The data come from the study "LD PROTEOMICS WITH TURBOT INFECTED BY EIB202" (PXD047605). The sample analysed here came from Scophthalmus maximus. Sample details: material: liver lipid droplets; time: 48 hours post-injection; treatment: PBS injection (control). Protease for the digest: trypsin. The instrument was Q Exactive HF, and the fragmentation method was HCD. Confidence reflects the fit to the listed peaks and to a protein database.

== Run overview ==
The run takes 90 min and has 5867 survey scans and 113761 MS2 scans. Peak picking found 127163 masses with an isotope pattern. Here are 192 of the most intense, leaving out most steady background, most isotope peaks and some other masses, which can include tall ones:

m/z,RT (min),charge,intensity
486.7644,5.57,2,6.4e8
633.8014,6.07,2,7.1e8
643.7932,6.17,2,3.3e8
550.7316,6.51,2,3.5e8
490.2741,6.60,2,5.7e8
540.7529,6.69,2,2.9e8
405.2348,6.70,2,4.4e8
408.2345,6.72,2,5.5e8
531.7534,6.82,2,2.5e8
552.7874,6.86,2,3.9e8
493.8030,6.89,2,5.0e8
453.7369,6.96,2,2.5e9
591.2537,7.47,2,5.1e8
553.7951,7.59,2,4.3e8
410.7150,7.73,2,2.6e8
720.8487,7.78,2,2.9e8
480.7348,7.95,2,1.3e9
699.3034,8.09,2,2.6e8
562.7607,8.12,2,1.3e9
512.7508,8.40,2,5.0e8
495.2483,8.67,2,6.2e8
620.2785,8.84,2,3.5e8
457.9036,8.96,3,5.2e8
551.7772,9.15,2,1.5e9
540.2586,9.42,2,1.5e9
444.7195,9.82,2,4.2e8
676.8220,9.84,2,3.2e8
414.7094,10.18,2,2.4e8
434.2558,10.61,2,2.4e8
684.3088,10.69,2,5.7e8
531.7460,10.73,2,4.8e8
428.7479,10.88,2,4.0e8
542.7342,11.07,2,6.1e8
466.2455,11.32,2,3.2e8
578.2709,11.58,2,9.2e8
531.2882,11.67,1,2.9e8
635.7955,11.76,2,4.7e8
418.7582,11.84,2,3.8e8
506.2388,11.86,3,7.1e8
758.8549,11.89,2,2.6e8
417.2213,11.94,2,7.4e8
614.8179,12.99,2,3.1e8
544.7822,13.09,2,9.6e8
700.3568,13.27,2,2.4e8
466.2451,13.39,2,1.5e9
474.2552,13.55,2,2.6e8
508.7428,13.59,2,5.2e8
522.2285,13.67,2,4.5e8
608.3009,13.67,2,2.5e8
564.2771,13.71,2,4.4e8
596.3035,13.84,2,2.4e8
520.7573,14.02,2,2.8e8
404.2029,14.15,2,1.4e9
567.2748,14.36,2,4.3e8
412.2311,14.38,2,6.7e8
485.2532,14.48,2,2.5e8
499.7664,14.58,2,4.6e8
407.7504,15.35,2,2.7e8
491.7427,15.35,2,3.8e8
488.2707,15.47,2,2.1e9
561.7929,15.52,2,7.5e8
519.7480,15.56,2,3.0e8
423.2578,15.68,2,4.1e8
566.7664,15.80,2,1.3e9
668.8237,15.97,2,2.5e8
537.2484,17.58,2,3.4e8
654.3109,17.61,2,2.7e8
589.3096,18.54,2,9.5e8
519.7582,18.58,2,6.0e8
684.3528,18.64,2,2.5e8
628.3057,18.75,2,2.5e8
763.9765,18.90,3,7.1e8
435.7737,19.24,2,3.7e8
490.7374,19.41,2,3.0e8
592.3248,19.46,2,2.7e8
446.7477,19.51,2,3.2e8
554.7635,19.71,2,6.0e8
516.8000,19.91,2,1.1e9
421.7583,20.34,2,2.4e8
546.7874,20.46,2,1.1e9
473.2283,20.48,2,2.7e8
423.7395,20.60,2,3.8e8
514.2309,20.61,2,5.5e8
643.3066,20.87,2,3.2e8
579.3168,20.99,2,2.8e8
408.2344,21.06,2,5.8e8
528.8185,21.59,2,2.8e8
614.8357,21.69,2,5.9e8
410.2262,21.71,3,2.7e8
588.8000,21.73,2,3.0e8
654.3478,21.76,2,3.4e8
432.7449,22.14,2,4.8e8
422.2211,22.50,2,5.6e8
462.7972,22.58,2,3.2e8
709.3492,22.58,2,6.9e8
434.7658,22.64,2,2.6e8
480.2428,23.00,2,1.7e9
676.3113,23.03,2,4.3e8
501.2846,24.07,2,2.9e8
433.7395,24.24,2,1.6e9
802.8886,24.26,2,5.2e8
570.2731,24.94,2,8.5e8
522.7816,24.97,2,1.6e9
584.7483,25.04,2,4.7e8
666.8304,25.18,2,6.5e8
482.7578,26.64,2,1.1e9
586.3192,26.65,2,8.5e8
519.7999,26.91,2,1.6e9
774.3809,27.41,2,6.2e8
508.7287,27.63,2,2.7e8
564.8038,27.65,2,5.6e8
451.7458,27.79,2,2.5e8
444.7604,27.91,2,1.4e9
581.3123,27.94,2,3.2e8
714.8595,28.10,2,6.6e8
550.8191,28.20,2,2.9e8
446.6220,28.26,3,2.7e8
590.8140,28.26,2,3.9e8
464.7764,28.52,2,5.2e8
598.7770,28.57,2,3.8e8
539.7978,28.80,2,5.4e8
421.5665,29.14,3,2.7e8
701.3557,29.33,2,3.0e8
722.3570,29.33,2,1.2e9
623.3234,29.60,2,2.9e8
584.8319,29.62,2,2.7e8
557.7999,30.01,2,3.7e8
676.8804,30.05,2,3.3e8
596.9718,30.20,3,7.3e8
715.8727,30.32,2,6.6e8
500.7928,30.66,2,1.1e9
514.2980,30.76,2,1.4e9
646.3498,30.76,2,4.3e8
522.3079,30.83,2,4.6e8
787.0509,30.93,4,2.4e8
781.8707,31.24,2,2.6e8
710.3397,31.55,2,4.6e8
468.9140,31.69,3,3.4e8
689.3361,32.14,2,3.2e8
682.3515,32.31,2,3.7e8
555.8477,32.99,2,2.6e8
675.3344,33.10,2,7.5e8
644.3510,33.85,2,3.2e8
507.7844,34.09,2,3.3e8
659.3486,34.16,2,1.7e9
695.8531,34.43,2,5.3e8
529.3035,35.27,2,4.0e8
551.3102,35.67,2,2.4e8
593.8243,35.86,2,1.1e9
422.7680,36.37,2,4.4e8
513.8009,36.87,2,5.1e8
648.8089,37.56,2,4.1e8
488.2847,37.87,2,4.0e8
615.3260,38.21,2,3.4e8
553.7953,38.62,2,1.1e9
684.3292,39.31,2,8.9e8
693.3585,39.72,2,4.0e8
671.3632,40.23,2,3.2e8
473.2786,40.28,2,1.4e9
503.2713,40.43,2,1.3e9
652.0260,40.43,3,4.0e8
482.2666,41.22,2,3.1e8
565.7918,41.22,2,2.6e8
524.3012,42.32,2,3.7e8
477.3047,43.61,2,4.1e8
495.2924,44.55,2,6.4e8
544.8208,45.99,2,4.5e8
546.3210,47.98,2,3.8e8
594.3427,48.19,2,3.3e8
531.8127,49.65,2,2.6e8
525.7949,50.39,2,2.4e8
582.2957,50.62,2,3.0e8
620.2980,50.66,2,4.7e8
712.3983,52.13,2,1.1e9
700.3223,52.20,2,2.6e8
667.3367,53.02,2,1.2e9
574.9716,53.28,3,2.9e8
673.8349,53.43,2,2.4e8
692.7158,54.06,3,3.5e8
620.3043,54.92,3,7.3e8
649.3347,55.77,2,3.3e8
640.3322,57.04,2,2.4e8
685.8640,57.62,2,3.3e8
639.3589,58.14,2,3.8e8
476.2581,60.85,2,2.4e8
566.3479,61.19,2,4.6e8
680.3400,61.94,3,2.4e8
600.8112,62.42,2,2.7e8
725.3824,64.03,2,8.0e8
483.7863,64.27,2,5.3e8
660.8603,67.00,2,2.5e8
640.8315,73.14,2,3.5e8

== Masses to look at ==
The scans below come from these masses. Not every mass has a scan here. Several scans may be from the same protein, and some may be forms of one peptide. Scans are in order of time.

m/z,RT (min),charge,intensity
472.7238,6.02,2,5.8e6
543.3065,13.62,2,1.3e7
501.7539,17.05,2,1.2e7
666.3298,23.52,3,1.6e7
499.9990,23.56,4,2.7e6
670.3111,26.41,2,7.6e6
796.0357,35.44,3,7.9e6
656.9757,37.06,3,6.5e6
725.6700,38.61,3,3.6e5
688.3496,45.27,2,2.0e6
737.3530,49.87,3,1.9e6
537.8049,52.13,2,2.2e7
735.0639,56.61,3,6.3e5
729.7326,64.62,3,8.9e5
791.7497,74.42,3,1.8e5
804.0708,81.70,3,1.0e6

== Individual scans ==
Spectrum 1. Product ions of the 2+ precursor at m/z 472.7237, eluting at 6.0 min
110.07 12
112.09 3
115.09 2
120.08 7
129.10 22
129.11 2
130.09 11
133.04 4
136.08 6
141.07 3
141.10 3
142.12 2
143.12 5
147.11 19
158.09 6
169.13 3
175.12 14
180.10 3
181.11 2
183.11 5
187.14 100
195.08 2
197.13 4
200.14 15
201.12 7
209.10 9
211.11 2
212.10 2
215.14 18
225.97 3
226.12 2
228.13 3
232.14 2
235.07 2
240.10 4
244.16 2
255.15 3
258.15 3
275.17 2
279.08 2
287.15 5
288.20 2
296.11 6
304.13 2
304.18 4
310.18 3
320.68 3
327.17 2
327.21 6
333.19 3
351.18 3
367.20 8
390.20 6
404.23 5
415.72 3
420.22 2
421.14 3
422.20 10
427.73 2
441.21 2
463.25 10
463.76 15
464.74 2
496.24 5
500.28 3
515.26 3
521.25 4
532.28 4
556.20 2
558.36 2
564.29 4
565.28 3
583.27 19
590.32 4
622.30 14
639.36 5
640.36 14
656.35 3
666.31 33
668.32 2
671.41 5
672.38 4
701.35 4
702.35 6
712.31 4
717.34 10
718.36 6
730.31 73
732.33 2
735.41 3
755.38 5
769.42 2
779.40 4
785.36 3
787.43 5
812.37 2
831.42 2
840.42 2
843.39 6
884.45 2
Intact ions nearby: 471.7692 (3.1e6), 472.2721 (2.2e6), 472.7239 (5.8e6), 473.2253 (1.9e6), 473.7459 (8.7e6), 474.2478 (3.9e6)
Peaks accounted for: 147.11 y1 +K, 310.18 y2 +Y, 367.20 y3 +G, 496.24 y4 +E, 583.27 y5 +S, 730.31 y6 +M[+15.9949], 843.39 y7 +L, 422.20 y7^2, 215.14 b2 +TL, 129.10 y1-H2O, 130.09 y1-NH3, 666.31 y6-CH4SO, 779.40 y7-CH4SO, 390.20 y7-CH4SO^2, 197.13 b2-H2O, 187.14 a2, 235.07 int(M[+15.9949]S), 421.14 int(M[+15.9949]SEG), 136.08 imm(Y)
Best candidate: TLM[+15.9949]SEGYK
Certainty: confident
Could also be: n/a
Protein: Prothrombin (prozb, A0A8D3DXG7)

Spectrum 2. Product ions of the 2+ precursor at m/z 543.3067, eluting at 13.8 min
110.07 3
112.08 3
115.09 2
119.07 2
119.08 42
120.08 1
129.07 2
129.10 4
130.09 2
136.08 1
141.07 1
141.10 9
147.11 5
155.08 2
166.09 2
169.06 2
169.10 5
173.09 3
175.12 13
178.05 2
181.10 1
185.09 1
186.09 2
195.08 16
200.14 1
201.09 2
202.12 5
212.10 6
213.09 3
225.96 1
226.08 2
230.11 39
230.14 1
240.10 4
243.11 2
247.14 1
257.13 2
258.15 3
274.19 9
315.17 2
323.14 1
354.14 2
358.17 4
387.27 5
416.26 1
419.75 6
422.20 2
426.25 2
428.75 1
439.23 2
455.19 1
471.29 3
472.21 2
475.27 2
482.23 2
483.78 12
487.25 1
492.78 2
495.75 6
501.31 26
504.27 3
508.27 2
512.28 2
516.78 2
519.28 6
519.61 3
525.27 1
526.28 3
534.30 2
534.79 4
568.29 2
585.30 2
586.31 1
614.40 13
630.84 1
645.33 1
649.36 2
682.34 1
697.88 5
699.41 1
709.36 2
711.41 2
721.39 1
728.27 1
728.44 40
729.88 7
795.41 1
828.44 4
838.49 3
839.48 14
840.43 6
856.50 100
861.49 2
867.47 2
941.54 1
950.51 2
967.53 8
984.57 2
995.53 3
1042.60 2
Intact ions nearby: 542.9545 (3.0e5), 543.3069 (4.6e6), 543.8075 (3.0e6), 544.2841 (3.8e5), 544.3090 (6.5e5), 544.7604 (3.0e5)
Peaks accounted for: 175.12 y1 +R, 274.19 y2 +V, 387.27 y3 +I, 501.31 y4 +N, 614.40 y5 +I, 728.44 y6 +N, 856.50 y7 +Q, 428.75 y7^2, 984.57 y8 +Q, 492.78 y8^2, 230.11 b2 +TQ, 358.17 b3 +Q, 472.21 b4 +N, 585.30 b5 +I, 711.41 y6-NH3, 839.48 y7-NH3, 967.53 y8-NH3, 212.10 b2-H2O, 213.09 b2-NH3, 455.19 b4-NH3, 202.12 a2, 534.30 parent-H2O^2, 534.79 parent-NH3^2, 243.11 int(QN), 257.13 int(QQ)
Best candidate: TQQNINIVR
Certainty: confident
Could also be: n/a
Protein: Prothrombin (prozb, A0A8D3DXG7)

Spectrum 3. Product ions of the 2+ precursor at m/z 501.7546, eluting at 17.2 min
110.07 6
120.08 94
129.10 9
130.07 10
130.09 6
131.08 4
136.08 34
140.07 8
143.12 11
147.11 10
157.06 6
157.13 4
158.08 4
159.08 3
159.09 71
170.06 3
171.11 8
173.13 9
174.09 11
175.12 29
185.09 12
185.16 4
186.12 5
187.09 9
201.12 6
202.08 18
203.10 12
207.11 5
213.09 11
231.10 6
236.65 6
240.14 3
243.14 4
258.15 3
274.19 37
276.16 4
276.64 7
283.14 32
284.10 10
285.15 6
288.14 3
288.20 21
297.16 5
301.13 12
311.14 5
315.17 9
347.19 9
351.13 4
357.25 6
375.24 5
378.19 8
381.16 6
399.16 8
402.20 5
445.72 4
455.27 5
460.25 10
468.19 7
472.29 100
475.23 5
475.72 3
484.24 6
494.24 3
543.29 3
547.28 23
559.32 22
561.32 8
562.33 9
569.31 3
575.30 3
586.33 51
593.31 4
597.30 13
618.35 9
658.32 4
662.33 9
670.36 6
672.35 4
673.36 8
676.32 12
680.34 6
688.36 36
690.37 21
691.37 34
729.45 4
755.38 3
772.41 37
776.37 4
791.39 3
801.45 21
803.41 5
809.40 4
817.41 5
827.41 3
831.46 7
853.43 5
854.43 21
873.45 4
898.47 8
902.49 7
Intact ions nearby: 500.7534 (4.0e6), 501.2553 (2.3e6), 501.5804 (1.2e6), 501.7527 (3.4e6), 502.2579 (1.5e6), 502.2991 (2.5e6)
Peaks accounted for: 175.12 y1 +R, 274.19 y2 +V, 375.24 y3 +T, 472.29 y4 +P, 236.65 y4^2, 586.33 y5 +N, 772.41 y6 +W, 231.10 b2 +ET, 569.31 y5-NH3, 285.15 y5-NH3^2, 755.38 y6-NH3, 378.19 y6-NH3^2, 213.09 b2-H2O, 399.16 b3-H2O, 203.10 a2, 159.09 imm(W)
Best candidate: ETWNPTVR
Certainty: confident
Could also be: n/a
Protein: Prothrombin (prozb, A0A8D3DXG7)
Likely interfering peptide: VAHEGVSFEGSDIR/3 at m/z 501.58, with 171.11 b2, 288.20 y2, 494.24 b5, 547.28 y5, 593.31 b6, 676.32 y6, 680.34 b7, 827.41 b8

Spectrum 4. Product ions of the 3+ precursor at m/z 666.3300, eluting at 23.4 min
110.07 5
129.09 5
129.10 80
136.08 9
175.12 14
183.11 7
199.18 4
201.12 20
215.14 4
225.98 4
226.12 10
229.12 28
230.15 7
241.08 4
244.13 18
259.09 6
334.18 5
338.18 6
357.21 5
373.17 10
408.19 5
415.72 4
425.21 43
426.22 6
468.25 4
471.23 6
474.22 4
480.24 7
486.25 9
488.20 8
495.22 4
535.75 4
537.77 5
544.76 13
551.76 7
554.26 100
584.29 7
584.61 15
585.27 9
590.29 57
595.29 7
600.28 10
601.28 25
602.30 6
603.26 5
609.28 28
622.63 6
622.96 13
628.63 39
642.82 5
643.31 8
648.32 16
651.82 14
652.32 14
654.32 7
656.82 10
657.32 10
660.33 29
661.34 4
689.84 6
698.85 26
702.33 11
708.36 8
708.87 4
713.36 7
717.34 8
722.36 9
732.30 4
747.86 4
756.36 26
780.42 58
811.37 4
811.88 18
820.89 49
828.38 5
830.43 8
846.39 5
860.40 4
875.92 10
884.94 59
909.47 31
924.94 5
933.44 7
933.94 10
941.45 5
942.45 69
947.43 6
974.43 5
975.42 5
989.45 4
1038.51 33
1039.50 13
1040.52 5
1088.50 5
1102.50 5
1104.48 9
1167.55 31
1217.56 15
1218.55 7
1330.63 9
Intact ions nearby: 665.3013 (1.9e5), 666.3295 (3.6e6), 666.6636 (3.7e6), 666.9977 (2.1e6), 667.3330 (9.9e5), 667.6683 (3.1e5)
Peaks accounted for: 175.12 y1 +R, 338.18 y2 +Y, 425.21 y3 +S, 554.26 y4 +E, 334.18 y5^2 +L, 780.42 y6 +L, 909.47 y7 +E, 1038.51 y8 +E, 1167.55 y9 +E, 584.29 y9^2, 648.32 y10^2 +K, 698.85 y11^2 +T, 756.36 y12^2 +D, 820.89 y13^2 +E, 884.94 y14^2 +K, 590.29 y14^3, 942.45 y15^2 +D, 628.63 y15^3, 229.12 b2 +ID, 357.21 b3 +K, 486.25 b4 +E, 601.28 b5 +D, 702.33 b6 +T, 830.43 b7 +K, 415.72 b7^2, 480.24 b8^2 +E, 1088.50 b9 +E, 544.76 b9^2, 1217.56 b10 +E, 609.28 b10^2, 1330.63 b11 +L, 722.36 b12^2 +L, 408.19 y3-NH3, 689.84 y11-H2O^2, 747.86 y12-NH3^2, 811.88 y13-H2O^2, 875.92 y14-H2O^2, 933.44 y15-H2O^2, 933.94 y15-NH3^2, 468.25 b4-H2O, 941.45 b8-H2O, 471.23 b8-H2O^2, 535.75 b9-H2O^2, 600.28 b10-H2O^2, 656.82 b11-H2O^2, 657.32 b11-NH3^2, 713.36 b12-H2O^2, 201.12 a2, 660.33 parent-H2O^3, 230.15 int(TK), 241.08 int(EE-H2O), 244.13 int(DK), 259.09 int(EE), 373.17 int(DKE), 474.22 int(KEDT), 488.20 int(DKED), 136.08 imm(Y)
Best candidate: IDKEDTKEEELLESYR
Certainty: confident
Could also be: n/a
Protein: Prothrombin (prozb, A0A8D3DXG7)

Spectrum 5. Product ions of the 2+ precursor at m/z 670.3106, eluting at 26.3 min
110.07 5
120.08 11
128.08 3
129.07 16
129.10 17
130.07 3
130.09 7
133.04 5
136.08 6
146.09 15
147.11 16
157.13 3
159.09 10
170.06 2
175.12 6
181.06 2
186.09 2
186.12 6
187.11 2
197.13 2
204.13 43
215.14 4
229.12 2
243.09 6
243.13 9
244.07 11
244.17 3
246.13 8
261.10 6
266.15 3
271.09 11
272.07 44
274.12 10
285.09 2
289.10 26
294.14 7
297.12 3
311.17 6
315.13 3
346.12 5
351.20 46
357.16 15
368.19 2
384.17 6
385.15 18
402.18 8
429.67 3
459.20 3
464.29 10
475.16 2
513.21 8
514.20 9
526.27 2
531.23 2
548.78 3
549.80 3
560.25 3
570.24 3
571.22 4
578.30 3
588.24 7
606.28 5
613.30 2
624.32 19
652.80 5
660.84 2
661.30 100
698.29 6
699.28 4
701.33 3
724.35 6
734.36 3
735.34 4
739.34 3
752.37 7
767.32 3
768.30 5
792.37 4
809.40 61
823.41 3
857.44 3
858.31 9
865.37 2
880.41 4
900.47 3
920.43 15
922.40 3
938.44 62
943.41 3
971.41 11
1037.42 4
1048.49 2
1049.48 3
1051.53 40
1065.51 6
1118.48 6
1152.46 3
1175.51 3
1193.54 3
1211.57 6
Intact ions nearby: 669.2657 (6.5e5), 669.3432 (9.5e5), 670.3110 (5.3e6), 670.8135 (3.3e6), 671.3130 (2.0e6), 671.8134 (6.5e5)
Peaks accounted for: 147.11 y1 +K, 204.13 y2 +G, 351.20 y3 +F, 464.29 y4 +I, 624.32 y5 +C[+57.0215], 752.37 y6 +Q, 809.40 y7 +G, 938.44 y8 +E, 1051.53 y9 +I, 526.27 y9^2, 606.28 y10^2 +C[+57.0215], 289.10 b2 +QC[+57.0215], 402.18 b3 +I, 531.23 b4 +E, 588.24 b5 +G, 129.10 y1-H2O, 130.09 y1-NH3, 186.12 y2-H2O, 187.11 y2-NH3, 792.37 y7-NH3, 920.43 y8-H2O, 1193.54 y10-H2O, 271.09 b2-H2O, 272.07 b2-NH3, 384.17 b3-H2O, 385.15 b3-NH3, 513.21 b4-H2O, 514.20 b4-NH3, 570.24 b5-H2O, 571.22 b5-NH3, 698.29 b6-H2O, 699.28 b6-NH3, 971.41 b8-H2O, 1118.48 b9-H2O, 261.10 a2, 560.25 a5, 661.30 parent-H2O^2, 186.09 int(GQ), 215.14 int(IE-CO), 243.13 int(IE), 246.13 int(C[+57.0215]I-CO), 274.12 int(C[+57.0215]I), 297.12 int(EGQ-H2O), 315.13 int(EGQ), 346.12 int(GQC[+57.0215]), 459.20 int(GQC[+57.0215]I), 475.16 int(EGQC[+57.0215]), 120.08 imm(F), 133.04 imm(C(cam))
Best candidate: QC[+57.0215]IEGQC[+57.0215]IFGK
Certainty: confident
Could also be: n/a
Protein: Prothrombin (prozb, A0A8D3DXG7)

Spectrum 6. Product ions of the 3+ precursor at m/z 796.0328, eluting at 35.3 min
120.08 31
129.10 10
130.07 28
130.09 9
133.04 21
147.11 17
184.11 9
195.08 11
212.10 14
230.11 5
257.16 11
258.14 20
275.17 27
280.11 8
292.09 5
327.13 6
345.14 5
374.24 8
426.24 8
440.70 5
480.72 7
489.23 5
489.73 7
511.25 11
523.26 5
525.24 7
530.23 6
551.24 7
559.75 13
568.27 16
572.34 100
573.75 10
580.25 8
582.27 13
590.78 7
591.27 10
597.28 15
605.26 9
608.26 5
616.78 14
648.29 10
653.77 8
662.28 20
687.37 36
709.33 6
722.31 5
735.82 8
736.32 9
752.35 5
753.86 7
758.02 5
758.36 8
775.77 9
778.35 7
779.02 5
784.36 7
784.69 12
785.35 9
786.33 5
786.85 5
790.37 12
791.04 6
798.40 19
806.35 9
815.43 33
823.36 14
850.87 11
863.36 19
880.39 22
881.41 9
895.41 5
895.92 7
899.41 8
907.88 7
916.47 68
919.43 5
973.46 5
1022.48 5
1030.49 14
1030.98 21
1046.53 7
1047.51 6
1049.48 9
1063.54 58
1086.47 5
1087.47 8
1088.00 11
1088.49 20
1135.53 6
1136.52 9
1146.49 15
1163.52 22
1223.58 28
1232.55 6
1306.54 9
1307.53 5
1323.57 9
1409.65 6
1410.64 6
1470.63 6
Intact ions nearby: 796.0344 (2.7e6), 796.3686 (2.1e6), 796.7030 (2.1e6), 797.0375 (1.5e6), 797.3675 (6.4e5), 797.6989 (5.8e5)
Peaks accounted for: 147.11 y1 +K, 275.17 y2 +Q, 374.24 y3 +V, 572.34 y5 +PT, 687.37 y6 +D, 815.43 y7 +Q, 916.47 y8 +T, 1063.54 y9 +F, 1223.58 y10 +C[+57.0215], 1409.65 y11 +W, 753.86 y12^2 +P, 895.41 y15^2 +PEG, 973.46 y16^2 +R, 1030.49 y17^2 +N, 1088.00 y18^2 +D, 1136.52 y19^2 +P, 758.02 y19^3, 212.10 b2 +NP, 327.13 b3 +D, 597.28 b5 +NR, 823.36 b7 +PE, 880.39 b8 +G, 440.70 b8^2, 489.23 b9^2 +P, 1163.52 b10 +W, 582.27 b10^2, 662.28 b11^2 +C[+57.0215], 1470.63 b12 +F, 735.82 b12^2, 786.33 b13^2 +T, 907.88 b15^2 +QD, 129.10 y1-H2O, 130.09 y1-NH3, 257.16 y2-H2O, 258.14 y2-NH3, 798.40 y7-NH3, 195.08 b2-NH3, 580.25 b5-NH3, 806.35 b7-NH3, 863.36 b8-NH3, 480.72 b9-NH3^2, 1146.49 b10-NH3, 573.75 b10-NH3^2, 653.77 b11-NH3^2, 184.11 a2, 1135.53 a10, 230.11 int(TQ), 345.14 int(TQD), 426.24 int(PTVQ), 709.33 int(PDNRPE), 120.08 imm(F), 133.04 imm(C(cam)), 736.32 b12^2 isotope, 758.36 y19^3 isotope, 895.92 y15^2 isotope, 1088.49 y18^2 isotope
Best candidate: NPDNRPEGPWC[+57.0215]FTQDPTVQK
Certainty: confident
Could also be: n/a
Protein: Prothrombin (prozb, A0A8D3DXG7)

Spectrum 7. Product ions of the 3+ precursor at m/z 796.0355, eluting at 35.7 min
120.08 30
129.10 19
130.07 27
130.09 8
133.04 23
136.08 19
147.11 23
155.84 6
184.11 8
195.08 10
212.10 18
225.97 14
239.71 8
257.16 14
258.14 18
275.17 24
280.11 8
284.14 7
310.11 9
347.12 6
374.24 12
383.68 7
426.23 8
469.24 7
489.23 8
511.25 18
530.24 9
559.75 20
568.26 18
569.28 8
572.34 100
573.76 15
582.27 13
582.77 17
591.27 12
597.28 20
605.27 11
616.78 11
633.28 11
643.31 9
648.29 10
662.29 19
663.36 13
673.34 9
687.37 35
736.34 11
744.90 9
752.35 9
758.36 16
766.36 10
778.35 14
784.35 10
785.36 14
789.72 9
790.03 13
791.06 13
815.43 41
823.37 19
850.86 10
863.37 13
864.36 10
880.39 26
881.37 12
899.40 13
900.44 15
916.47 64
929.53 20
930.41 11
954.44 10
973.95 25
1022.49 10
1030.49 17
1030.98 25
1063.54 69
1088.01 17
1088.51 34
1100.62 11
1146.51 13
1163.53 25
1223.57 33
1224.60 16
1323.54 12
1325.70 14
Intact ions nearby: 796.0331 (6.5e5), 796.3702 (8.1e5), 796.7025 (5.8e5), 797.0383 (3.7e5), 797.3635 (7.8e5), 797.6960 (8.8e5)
The same precursor as scan 6 and at about the same time. The peaks in common include scan 6's y5, y6, y7, y8, y9, y10, y17^2 and y18^2.
Peaks accounted for: 147.11 y1 +K, 275.17 y2 +Q, 374.24 y3 +V, 572.34 y5 +PT, 687.37 y6 +D, 815.43 y7 +Q, 916.47 y8 +T, 1063.54 y9 +F, 1223.57 y10 +C[+57.0215], 1030.49 y17^2, 1088.01 y18^2 +D, 212.10 b2 +NP, 597.28 b5 +DNR, 823.37 b7 +PE, 880.39 b8 +G, 489.23 b9^2 +P, 1163.53 b10 +W, 582.27 b10^2, 1323.54 b11 +C[+57.0215], 662.29 b11^2, 129.10 y1-H2O, 130.09 y1-NH3, 257.16 y2-H2O, 258.14 y2-NH3, 195.08 b2-NH3, 310.11 b3-NH3, 863.37 b8-NH3, 1146.51 b10-NH3, 573.76 b10-NH3^2, 184.11 a2, 569.28 a5, 790.03 parent-H2O^3, 284.14 int(PW), 347.12 int(WC[+57.0215]), 426.23 int(PTVQ), 120.08 imm(F), 133.04 imm(C(cam)), 582.77 b10^2 isotope, 1030.98 y17^2 isotope, 1088.51 y18^2 isotope
Best candidate: NPDNRPEGPWC[+57.0215]FTQDPTVQK
Certainty: confident
Could also be: n/a
Protein: Prothrombin (prozb, A0A8D3DXG7)

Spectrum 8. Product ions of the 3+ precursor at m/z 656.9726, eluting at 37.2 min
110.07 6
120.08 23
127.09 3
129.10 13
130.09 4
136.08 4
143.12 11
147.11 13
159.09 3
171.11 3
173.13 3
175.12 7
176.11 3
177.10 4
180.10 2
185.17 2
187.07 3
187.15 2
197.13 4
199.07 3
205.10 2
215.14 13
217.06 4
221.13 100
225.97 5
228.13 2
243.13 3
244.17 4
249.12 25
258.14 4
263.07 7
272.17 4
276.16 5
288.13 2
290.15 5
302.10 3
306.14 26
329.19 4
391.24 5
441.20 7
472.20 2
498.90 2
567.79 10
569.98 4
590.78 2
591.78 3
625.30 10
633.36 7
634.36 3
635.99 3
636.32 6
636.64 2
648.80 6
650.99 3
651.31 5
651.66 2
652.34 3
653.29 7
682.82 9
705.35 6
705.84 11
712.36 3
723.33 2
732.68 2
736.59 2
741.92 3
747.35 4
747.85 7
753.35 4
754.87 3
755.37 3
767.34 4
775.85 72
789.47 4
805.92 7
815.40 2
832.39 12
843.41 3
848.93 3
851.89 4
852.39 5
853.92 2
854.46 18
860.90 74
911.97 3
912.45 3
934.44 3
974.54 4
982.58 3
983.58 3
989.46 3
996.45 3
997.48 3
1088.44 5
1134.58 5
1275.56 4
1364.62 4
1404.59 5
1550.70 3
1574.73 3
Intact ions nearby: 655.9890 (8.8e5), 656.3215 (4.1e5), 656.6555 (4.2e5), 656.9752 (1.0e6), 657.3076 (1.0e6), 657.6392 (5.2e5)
Peaks accounted for: 147.11 y1 +K, 276.16 y2 +E, 633.36 y5 +PLF, 789.47 y6 +R, 974.54 y8 +GQ, 1134.58 y9 +C[+57.0215], 567.79 y9^2, 625.30 y10^2 +D, 1364.62 y11 +D, 682.82 y11^2, 747.35 y12^2 +E, 1550.70 y13 +G, 775.85 y13^2, 832.39 y14^2 +I, 860.90 y15^2 +G, 934.44 y16^2 +F, 249.12 b2 +TF, 306.14 b3 +G, 129.10 y1-H2O, 130.09 y1-NH3, 258.14 y2-H2O, 767.34 y13-NH3^2, 851.89 y15-H2O^2, 852.39 y15-NH3^2, 288.13 b3-H2O, 221.13 a2, 651.31 parent-NH3^3, 143.12 int(GI-CO), 171.11 int(GI), 177.10 int(FG-CO), 187.07 int(GE), 205.10 int(FG), 228.13 int(GIG), 302.10 int(GED), 120.08 imm(F), 747.85 y12^2 isotope
Best candidate: TFGIGEDDC[+57.0215]GQRPLFEK
Certainty: confident
Could also be: n/a
Protein: Prothrombin (prozb, A0A8D3DXG7)

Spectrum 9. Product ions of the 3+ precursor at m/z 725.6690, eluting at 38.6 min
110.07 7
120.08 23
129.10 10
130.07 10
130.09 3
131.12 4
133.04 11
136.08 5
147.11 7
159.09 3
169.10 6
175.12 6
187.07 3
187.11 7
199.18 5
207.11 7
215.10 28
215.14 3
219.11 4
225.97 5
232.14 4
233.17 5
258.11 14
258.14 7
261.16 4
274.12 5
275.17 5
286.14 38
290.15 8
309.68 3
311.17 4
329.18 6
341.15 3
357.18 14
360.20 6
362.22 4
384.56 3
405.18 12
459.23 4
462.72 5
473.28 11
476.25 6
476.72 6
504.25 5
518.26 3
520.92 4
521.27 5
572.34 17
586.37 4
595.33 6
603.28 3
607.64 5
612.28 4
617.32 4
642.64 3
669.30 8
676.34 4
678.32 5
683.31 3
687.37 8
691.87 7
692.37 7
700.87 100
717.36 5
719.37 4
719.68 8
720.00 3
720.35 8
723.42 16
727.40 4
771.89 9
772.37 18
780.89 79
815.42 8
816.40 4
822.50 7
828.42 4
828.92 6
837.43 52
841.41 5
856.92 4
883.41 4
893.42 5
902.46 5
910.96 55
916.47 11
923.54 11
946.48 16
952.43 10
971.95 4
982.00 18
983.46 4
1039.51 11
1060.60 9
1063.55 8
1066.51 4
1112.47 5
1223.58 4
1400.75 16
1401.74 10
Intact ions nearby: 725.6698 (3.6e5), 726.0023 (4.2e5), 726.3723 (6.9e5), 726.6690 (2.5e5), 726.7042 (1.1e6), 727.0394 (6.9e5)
Relative to scan 6, the neutral mass is about 211.09 Da lighter. The peaks in common include scan 6's y1, y2, y5, y6, y7, y8, y9 and y10. Moved by the same mass, divided by the ion's charge: scan 6's b7 to 612.28 (b5 here), b8 to 669.30 (b6 here), b10 to 952.43 (b8 here), b10^2 to 476.72 (b8^2 here).
Peaks accounted for: 147.11 y1 +K, 275.17 y2 +Q, 572.34 y5 +PTV, 687.37 y6 +D, 815.42 y7 +Q, 916.47 y8 +T, 1063.55 y9 +F, 1223.58 y10 +C[+57.0215], 612.28 b5, 669.30 b6 +G, 952.43 b8 +PW, 476.72 b8^2, 1112.47 b9 +C[+57.0215], 129.10 y1-H2O, 130.09 y1-NH3, 258.14 y2-NH3, 720.00 parent-NH3^3, 120.08 imm(F), 133.04 imm(C(cam)), 159.09 imm(W)
Best candidate: DNRPEGPWC[+57.0215]FTQDPTVQK
Certainty: fairly confident
Could also be: n/a
Protein: Prothrombin (prozb, A0A8D3DXG7)

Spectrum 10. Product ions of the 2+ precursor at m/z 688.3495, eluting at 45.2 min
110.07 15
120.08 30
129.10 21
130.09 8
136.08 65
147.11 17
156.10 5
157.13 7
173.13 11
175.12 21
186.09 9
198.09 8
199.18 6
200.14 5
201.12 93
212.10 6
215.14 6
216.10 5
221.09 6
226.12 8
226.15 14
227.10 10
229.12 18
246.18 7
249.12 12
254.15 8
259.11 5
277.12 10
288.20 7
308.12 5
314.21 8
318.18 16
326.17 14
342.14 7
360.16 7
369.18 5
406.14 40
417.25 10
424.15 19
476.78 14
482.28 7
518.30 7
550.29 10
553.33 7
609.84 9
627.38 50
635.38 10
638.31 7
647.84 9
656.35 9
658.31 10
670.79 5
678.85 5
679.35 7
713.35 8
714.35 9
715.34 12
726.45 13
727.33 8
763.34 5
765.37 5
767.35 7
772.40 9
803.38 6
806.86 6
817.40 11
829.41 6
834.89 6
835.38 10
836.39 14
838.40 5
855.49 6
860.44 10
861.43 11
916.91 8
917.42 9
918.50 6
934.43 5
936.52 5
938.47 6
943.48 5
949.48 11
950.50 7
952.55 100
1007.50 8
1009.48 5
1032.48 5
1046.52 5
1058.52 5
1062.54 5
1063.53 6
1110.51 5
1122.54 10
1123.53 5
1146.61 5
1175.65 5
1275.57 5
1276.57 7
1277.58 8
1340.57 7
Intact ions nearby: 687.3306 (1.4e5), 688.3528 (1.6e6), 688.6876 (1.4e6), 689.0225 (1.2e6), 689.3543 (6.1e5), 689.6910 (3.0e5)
Peaks accounted for: 147.11 y1 +K, 318.18 y3 +GN, 417.25 y4 +V, 627.38 y6 +PL, 726.45 y7 +V, 855.49 y8 +E, 952.55 y9 +P, 476.78 y9^2, 550.29 y10^2 +M[+15.9949], 277.12 b2 +EF, 424.15 b3 +M[+15.9949], 1058.52 b9, 129.10 y1-H2O, 130.09 y1-NH3, 518.30 y10-CH4SO^2, 259.11 b2-H2O, 360.16 b3-CH4SO, 406.14 b3-H2O, 249.12 a2, 656.35 parent-CH4SO^2, 679.35 parent-H2O^2, 326.17 int(PEV), 635.38 int(PEVPLV), 120.08 imm(F)
Best candidate: EFM[+15.9949]PEVPLVGNK
Certainty: confident
Could also be: n/a
Protein: Prothrombin (prozb, A0A8D3DXG7)

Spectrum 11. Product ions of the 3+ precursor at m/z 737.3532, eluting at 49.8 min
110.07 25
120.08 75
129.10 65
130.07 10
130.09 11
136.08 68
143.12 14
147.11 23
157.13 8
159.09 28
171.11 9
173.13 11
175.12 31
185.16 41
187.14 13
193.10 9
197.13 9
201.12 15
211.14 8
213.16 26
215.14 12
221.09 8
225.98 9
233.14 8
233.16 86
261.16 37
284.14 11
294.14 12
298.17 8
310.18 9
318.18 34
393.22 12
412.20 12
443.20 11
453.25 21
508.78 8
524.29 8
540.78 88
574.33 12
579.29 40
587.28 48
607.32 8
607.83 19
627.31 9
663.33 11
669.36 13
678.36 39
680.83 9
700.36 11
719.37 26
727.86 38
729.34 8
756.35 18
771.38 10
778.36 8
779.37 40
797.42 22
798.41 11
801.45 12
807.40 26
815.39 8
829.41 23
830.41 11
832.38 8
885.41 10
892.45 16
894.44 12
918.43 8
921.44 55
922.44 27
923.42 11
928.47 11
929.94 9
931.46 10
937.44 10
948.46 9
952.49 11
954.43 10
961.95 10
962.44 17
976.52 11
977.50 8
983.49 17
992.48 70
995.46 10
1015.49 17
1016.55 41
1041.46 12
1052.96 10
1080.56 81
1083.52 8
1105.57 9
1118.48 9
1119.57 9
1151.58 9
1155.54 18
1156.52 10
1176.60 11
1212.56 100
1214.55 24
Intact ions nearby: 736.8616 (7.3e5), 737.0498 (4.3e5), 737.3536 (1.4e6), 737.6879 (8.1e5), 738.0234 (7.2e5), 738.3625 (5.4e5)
Peaks accounted for: 147.11 y1 +K, 310.18 y2 +Y, 669.36 y5 +VM[+15.9949]L, 797.42 y6 +Q, 983.49 y7 +W, 1080.56 y8 +P, 540.78 y8^2, 1151.58 y9 +A, 663.33 y11^2 +SS, 727.86 y12^2 +E, 885.41 y15^2 +DAE, 213.16 b2 +IV, 627.31 b7, 756.35 b8 +E, 129.10 y1-H2O, 130.09 y1-NH3, 961.95 y17-H2O^2, 962.44 y17-NH3^2, 954.43 b10-H2O, 1041.46 b11-H2O, 185.16 a2, 412.20 int(PWQ), 136.08 imm(Y), 159.09 imm(W)
Best candidate: IVGGNDAEESSAPWQVM[+15.9949]LYK
Certainty: confident
Could also be: n/a
Protein: Prothrombin (prozb, A0A8D3DXG7)
Likely interfering peptide: FLGYANEVGEAFR/2 at m/z 736.86, with 175.12 y1, 261.16 b2, 318.18 b3, 393.22 y3, 579.29 y5, 678.36 y6, 807.40 y7, 894.44 b8, 921.44 y8, 992.48 y9, 1155.54 y10, 1212.56 y11

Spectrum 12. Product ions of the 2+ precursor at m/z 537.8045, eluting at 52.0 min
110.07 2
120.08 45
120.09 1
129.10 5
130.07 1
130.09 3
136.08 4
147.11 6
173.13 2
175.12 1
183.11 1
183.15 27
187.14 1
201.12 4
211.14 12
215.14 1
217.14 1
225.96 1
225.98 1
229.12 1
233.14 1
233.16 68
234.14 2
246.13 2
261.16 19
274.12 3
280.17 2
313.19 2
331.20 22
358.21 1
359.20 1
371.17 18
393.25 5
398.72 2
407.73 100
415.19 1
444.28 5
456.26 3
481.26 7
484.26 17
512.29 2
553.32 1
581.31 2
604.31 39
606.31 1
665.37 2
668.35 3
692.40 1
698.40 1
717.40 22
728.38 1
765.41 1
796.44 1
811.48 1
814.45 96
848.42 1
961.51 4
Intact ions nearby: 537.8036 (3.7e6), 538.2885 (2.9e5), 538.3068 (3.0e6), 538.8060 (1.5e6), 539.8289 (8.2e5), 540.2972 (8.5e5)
Peaks accounted for: 147.11 y1 +K, 234.14 y2 +S, 331.20 y3 +P, 444.28 y4 +L, 604.31 y5 +C[+57.0215], 717.40 y6 +I, 359.20 y6^2, 814.45 y7 +P, 407.73 y7^2, 961.51 y8 +F, 481.26 y8^2, 261.16 b2 +IF, 358.21 b3 +P, 129.10 y1-H2O, 130.09 y1-NH3, 313.19 y3-H2O, 796.44 y7-H2O, 398.72 y7-H2O^2, 233.16 a2, 183.15 int(PI-CO), 211.14 int(PI), 246.13 int(IC[+57.0215]-CO), 274.12 int(IC[+57.0215]), 371.17 int(PIC[+57.0215]), 484.26 int(PIC[+57.0215]L), 581.31 int(PIC[+57.0215]LP), 668.35 int(PIC[+57.0215]LPS), 120.08 imm(F)
Best candidate: IFPIC[+57.0215]LPSK
Certainty: confident
Could also be: n/a
Protein: Prothrombin (prozb, A0A8D3DXG7)

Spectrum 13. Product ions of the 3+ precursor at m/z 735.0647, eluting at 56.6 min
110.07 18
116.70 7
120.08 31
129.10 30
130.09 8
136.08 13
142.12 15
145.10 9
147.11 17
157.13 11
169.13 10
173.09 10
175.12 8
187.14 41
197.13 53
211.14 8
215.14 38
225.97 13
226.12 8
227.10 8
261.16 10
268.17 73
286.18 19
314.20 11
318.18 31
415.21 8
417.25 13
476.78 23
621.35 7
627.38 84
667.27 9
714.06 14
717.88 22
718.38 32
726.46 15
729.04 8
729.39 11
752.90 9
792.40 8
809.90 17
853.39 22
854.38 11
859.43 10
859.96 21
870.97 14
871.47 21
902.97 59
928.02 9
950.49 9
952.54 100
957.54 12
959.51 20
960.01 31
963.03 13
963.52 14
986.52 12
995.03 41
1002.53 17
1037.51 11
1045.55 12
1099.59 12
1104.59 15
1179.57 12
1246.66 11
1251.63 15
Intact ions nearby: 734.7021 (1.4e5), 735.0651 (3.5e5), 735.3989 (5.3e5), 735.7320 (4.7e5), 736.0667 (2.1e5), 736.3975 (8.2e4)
Against scan 10, the neutral mass is about 827.49 Da heavier. The peaks in common include scan 10's y1, y3, y4, y6, y7, y9 and y9^2. Shifted by that mass: that scan's b2 to 1104.59 (b10 here), b3 to 1251.63 (b11 here).
Peaks accounted for: 147.11 y1 +K, 261.16 y2 +N, 318.18 y3 +G, 417.25 y4 +V, 627.38 y6 +PL, 314.20 y6^2, 726.46 y7 +V, 952.54 y9 +PE, 476.78 y9^2, 1099.59 y10 +M[+15.9949], 1246.66 y11 +F, 809.90 y14^2 +DKE, 859.43 y15^2 +V, 902.97 y16^2 +S, 959.51 y17^2 +L, 995.03 y18^2 +A, 1045.55 y19^2 +T, 215.14 b2 +LT, 286.18 b3 +A, 957.54 b9, 1104.59 b10 +F, 1251.63 b11 +M[+15.9949], 129.10 y1-H2O, 130.09 y1-NH3, 870.97 y16-CH4SO^2, 950.49 y17-H2O^2, 963.03 y18-CH4SO^2, 986.52 y18-NH3^2, 197.13 b2-H2O, 268.17 b3-H2O, 187.14 a2, 729.39 parent-NH3^3, 145.10 int(TA-CO), 173.09 int(TA), 211.14 int(PL), 227.10 int(PE), 120.08 imm(F), 871.47 y16-CH4SO^2 isotope, 960.01 y17^2 isotope
Best candidate: LTALSVDKEFM[+15.9949]PEVPLVGNK
Certainty: confident
Could also be: n/a
Protein: Prothrombin (prozb, A0A8D3DXG7)

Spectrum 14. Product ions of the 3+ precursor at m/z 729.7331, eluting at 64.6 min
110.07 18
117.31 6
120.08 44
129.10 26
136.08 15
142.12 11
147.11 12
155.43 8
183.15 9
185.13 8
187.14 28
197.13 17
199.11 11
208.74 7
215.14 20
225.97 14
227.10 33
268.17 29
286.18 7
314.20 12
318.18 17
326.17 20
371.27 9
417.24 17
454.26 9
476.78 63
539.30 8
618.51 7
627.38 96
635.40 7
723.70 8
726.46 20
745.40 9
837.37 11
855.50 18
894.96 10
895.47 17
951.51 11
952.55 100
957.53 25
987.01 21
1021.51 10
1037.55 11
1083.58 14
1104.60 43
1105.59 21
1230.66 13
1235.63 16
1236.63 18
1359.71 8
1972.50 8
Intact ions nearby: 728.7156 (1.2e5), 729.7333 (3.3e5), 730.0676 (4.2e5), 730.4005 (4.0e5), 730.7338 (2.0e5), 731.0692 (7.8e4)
Compared with scan 13, the neutral mass is about 15.99 Da lighter. The peaks in common include scan 13's y1, y3, y4, y6, y6^2, y7, y9 and y9^2. Moved by the same mass, divided by the ion's charge: that scan's b11 to 1235.63, y10 to 1083.58, y11 to 1230.66, y16^2 to 894.96, y17^2 to 951.51.
Peaks accounted for: 147.11 y1 +K, 318.18 y3 +GN, 417.24 y4 +V, 627.38 y6 +PL, 314.20 y6^2, 726.46 y7 +V, 855.50 y8 +E, 952.55 y9 +P, 476.78 y9^2, 1083.58 y10 +M, 1230.66 y11 +F, 1359.71 y12 +E, 894.96 y16^2, 951.51 y17^2 +L, 987.01 y18^2 +A, 1037.55 y19^2 +T, 215.14 b2 +LT, 286.18 b3 +A, 957.53 b9, 1104.60 b10 +F, 1235.63 b11 +M, 129.10 y1-H2O, 197.13 b2-H2O, 268.17 b3-H2O, 187.14 a2, 185.13 int(AL), 199.11 int(PE-CO), 227.10 int(PE), 326.17 int(PEV), 120.08 imm(F), 1236.63 b11 isotope
Best candidate: LTALSVDKEFMPEVPLVGNK
Certainty: confident
Could also be: n/a
Protein: Prothrombin (prozb, A0A8D3DXG7)

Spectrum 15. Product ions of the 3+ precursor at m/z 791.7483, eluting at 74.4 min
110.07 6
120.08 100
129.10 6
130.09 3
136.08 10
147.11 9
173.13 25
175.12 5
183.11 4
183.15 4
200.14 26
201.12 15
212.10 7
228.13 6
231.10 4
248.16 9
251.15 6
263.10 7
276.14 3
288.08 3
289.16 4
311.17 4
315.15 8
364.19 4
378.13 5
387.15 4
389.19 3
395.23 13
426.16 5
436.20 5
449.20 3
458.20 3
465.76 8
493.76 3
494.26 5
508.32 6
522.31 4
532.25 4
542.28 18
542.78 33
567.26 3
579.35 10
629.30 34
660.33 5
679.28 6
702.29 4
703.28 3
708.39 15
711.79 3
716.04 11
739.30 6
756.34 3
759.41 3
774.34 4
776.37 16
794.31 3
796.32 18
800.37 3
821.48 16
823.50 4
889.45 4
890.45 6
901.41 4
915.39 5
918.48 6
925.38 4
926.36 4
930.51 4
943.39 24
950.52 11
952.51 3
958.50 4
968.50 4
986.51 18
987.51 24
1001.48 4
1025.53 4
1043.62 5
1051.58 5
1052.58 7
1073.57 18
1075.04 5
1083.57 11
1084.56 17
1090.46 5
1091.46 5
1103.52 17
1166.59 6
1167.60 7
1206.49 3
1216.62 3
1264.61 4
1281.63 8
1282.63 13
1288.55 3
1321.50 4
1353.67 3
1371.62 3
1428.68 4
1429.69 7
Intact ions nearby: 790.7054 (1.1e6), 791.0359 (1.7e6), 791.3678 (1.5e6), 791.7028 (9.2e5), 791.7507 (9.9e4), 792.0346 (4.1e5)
Peaks accounted for: 175.12 y1 +R, 436.20 y3 +TC[+57.0215], 679.28 y5 +QN[+0.9840], 794.31 y6 +D, 1103.52 y9 +PIV, 1216.62 y10 +L, 1353.67 y11 +H, 918.48 y15^2, 1073.57 y18^2 +PNV, 716.04 y18^3, 228.13 b2 +NL, 200.14 a2, 110.07 imm(H)
Best candidate: NLPNVLQQIHLPIVDQN[+0.9840]TC[+57.0215]R
Certainty: leaning
Could also be: NLPNVLQQIHLPIVDQ[+0.9840]NTC[+57.0215]R (doubtful)
Protein: Prothrombin (prozb, A0A8D3DXG7), if the peptide is right

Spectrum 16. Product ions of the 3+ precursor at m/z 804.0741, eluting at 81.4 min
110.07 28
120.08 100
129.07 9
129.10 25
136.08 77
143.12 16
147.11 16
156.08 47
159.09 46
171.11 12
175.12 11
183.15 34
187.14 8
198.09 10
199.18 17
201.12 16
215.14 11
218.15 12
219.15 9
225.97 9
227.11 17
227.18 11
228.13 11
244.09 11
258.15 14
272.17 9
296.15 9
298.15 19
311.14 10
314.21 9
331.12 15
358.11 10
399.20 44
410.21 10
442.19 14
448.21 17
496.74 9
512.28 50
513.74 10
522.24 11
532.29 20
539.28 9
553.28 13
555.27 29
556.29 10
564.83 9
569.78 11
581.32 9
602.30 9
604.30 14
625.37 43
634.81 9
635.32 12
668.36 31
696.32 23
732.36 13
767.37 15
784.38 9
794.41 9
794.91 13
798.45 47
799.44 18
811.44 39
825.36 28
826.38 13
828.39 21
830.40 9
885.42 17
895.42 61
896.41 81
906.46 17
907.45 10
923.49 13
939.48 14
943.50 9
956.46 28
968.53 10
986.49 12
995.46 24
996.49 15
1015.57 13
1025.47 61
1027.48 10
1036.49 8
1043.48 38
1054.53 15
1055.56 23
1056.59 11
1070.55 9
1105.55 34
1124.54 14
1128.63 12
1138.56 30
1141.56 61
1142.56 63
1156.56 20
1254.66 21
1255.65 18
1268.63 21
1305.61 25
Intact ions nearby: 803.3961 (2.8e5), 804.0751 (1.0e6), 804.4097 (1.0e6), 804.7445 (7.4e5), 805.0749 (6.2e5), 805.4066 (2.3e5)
Peaks accounted for: 156.08 y1 +H, 227.11 y2 +A, 298.15 y3 +A, 399.20 y4 +T, 512.28 y5 +L, 625.37 y6 +I, 811.44 y7 +W, 1054.53 y9 +DQ, 1141.56 y10 +S, 1254.66 y11 +I, 442.19 b4, 555.27 b5 +L, 668.36 b6 +L, 828.39 b7 +C[+57.0215], 885.42 b8 +G, 956.46 b9 +A, 1043.48 b10 +S, 1156.56 b11 +L, 1124.54 y10-NH3, 1025.47 b10-H2O, 1138.56 b11-H2O, 314.21 int(SLI), 331.12 int(SDQ), 110.07 imm(H), 159.09 imm(W), 1142.56 y10 isotope
Best candidate: SPQELLC[+57.0215]GASLISDQWILTAAH
Certainty: confident
Could also be: n/a
Protein: Prothrombin (prozb, A0A8D3DXG7)

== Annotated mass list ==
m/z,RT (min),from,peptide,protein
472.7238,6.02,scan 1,TLM[+15.9949]SEGYK,prozb
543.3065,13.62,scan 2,TQQNINIVR,prozb
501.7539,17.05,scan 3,ETWNPTVR,prozb
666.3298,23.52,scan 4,IDKEDTKEEELLESYR,prozb
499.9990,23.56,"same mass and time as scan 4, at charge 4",IDKEDTKEEELLESYR,prozb
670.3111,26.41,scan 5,QC[+57.0215]IEGQC[+57.0215]IFGK,prozb
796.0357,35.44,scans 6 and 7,NPDNRPEGPWC[+57.0215]FTQDPTVQK,prozb
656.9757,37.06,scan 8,TFGIGEDDC[+57.0215]GQRPLFEK,prozb
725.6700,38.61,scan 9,DNRPEGPWC[+57.0215]FTQDPTVQK,prozb
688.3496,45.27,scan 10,EFM[+15.9949]PEVPLVGNK,prozb
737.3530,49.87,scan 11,IVGGNDAEESSAPWQVM[+15.9949]LYK,prozb
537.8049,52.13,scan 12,IFPIC[+57.0215]LPSK,prozb
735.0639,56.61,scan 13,LTALSVDKEFM[+15.9949]PEVPLVGNK,prozb
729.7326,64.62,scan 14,LTALSVDKEFMPEVPLVGNK,prozb
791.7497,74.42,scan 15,NLPNVLQQIHLPIVDQN[+0.9840]TC[+57.0215]R (uncertain),"prozb, if the peptide is right"
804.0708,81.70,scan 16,SPQELLC[+57.0215]GASLISDQWILTAAH,prozb

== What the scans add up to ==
- Scans 1, 2, 3, 4, 5, 6, 7, 8, 9, 10, 11, 12, 13, 14 and 16: 13 peptides of Prothrombin (prozb, A0A8D3DXG7). These scans cover residues 89-108, 156-175, 231-250, 314-346, 350-369, 371-392, 464-472, 477-484 and 495-502 of its 614 residues. Scan 15 may belong here too.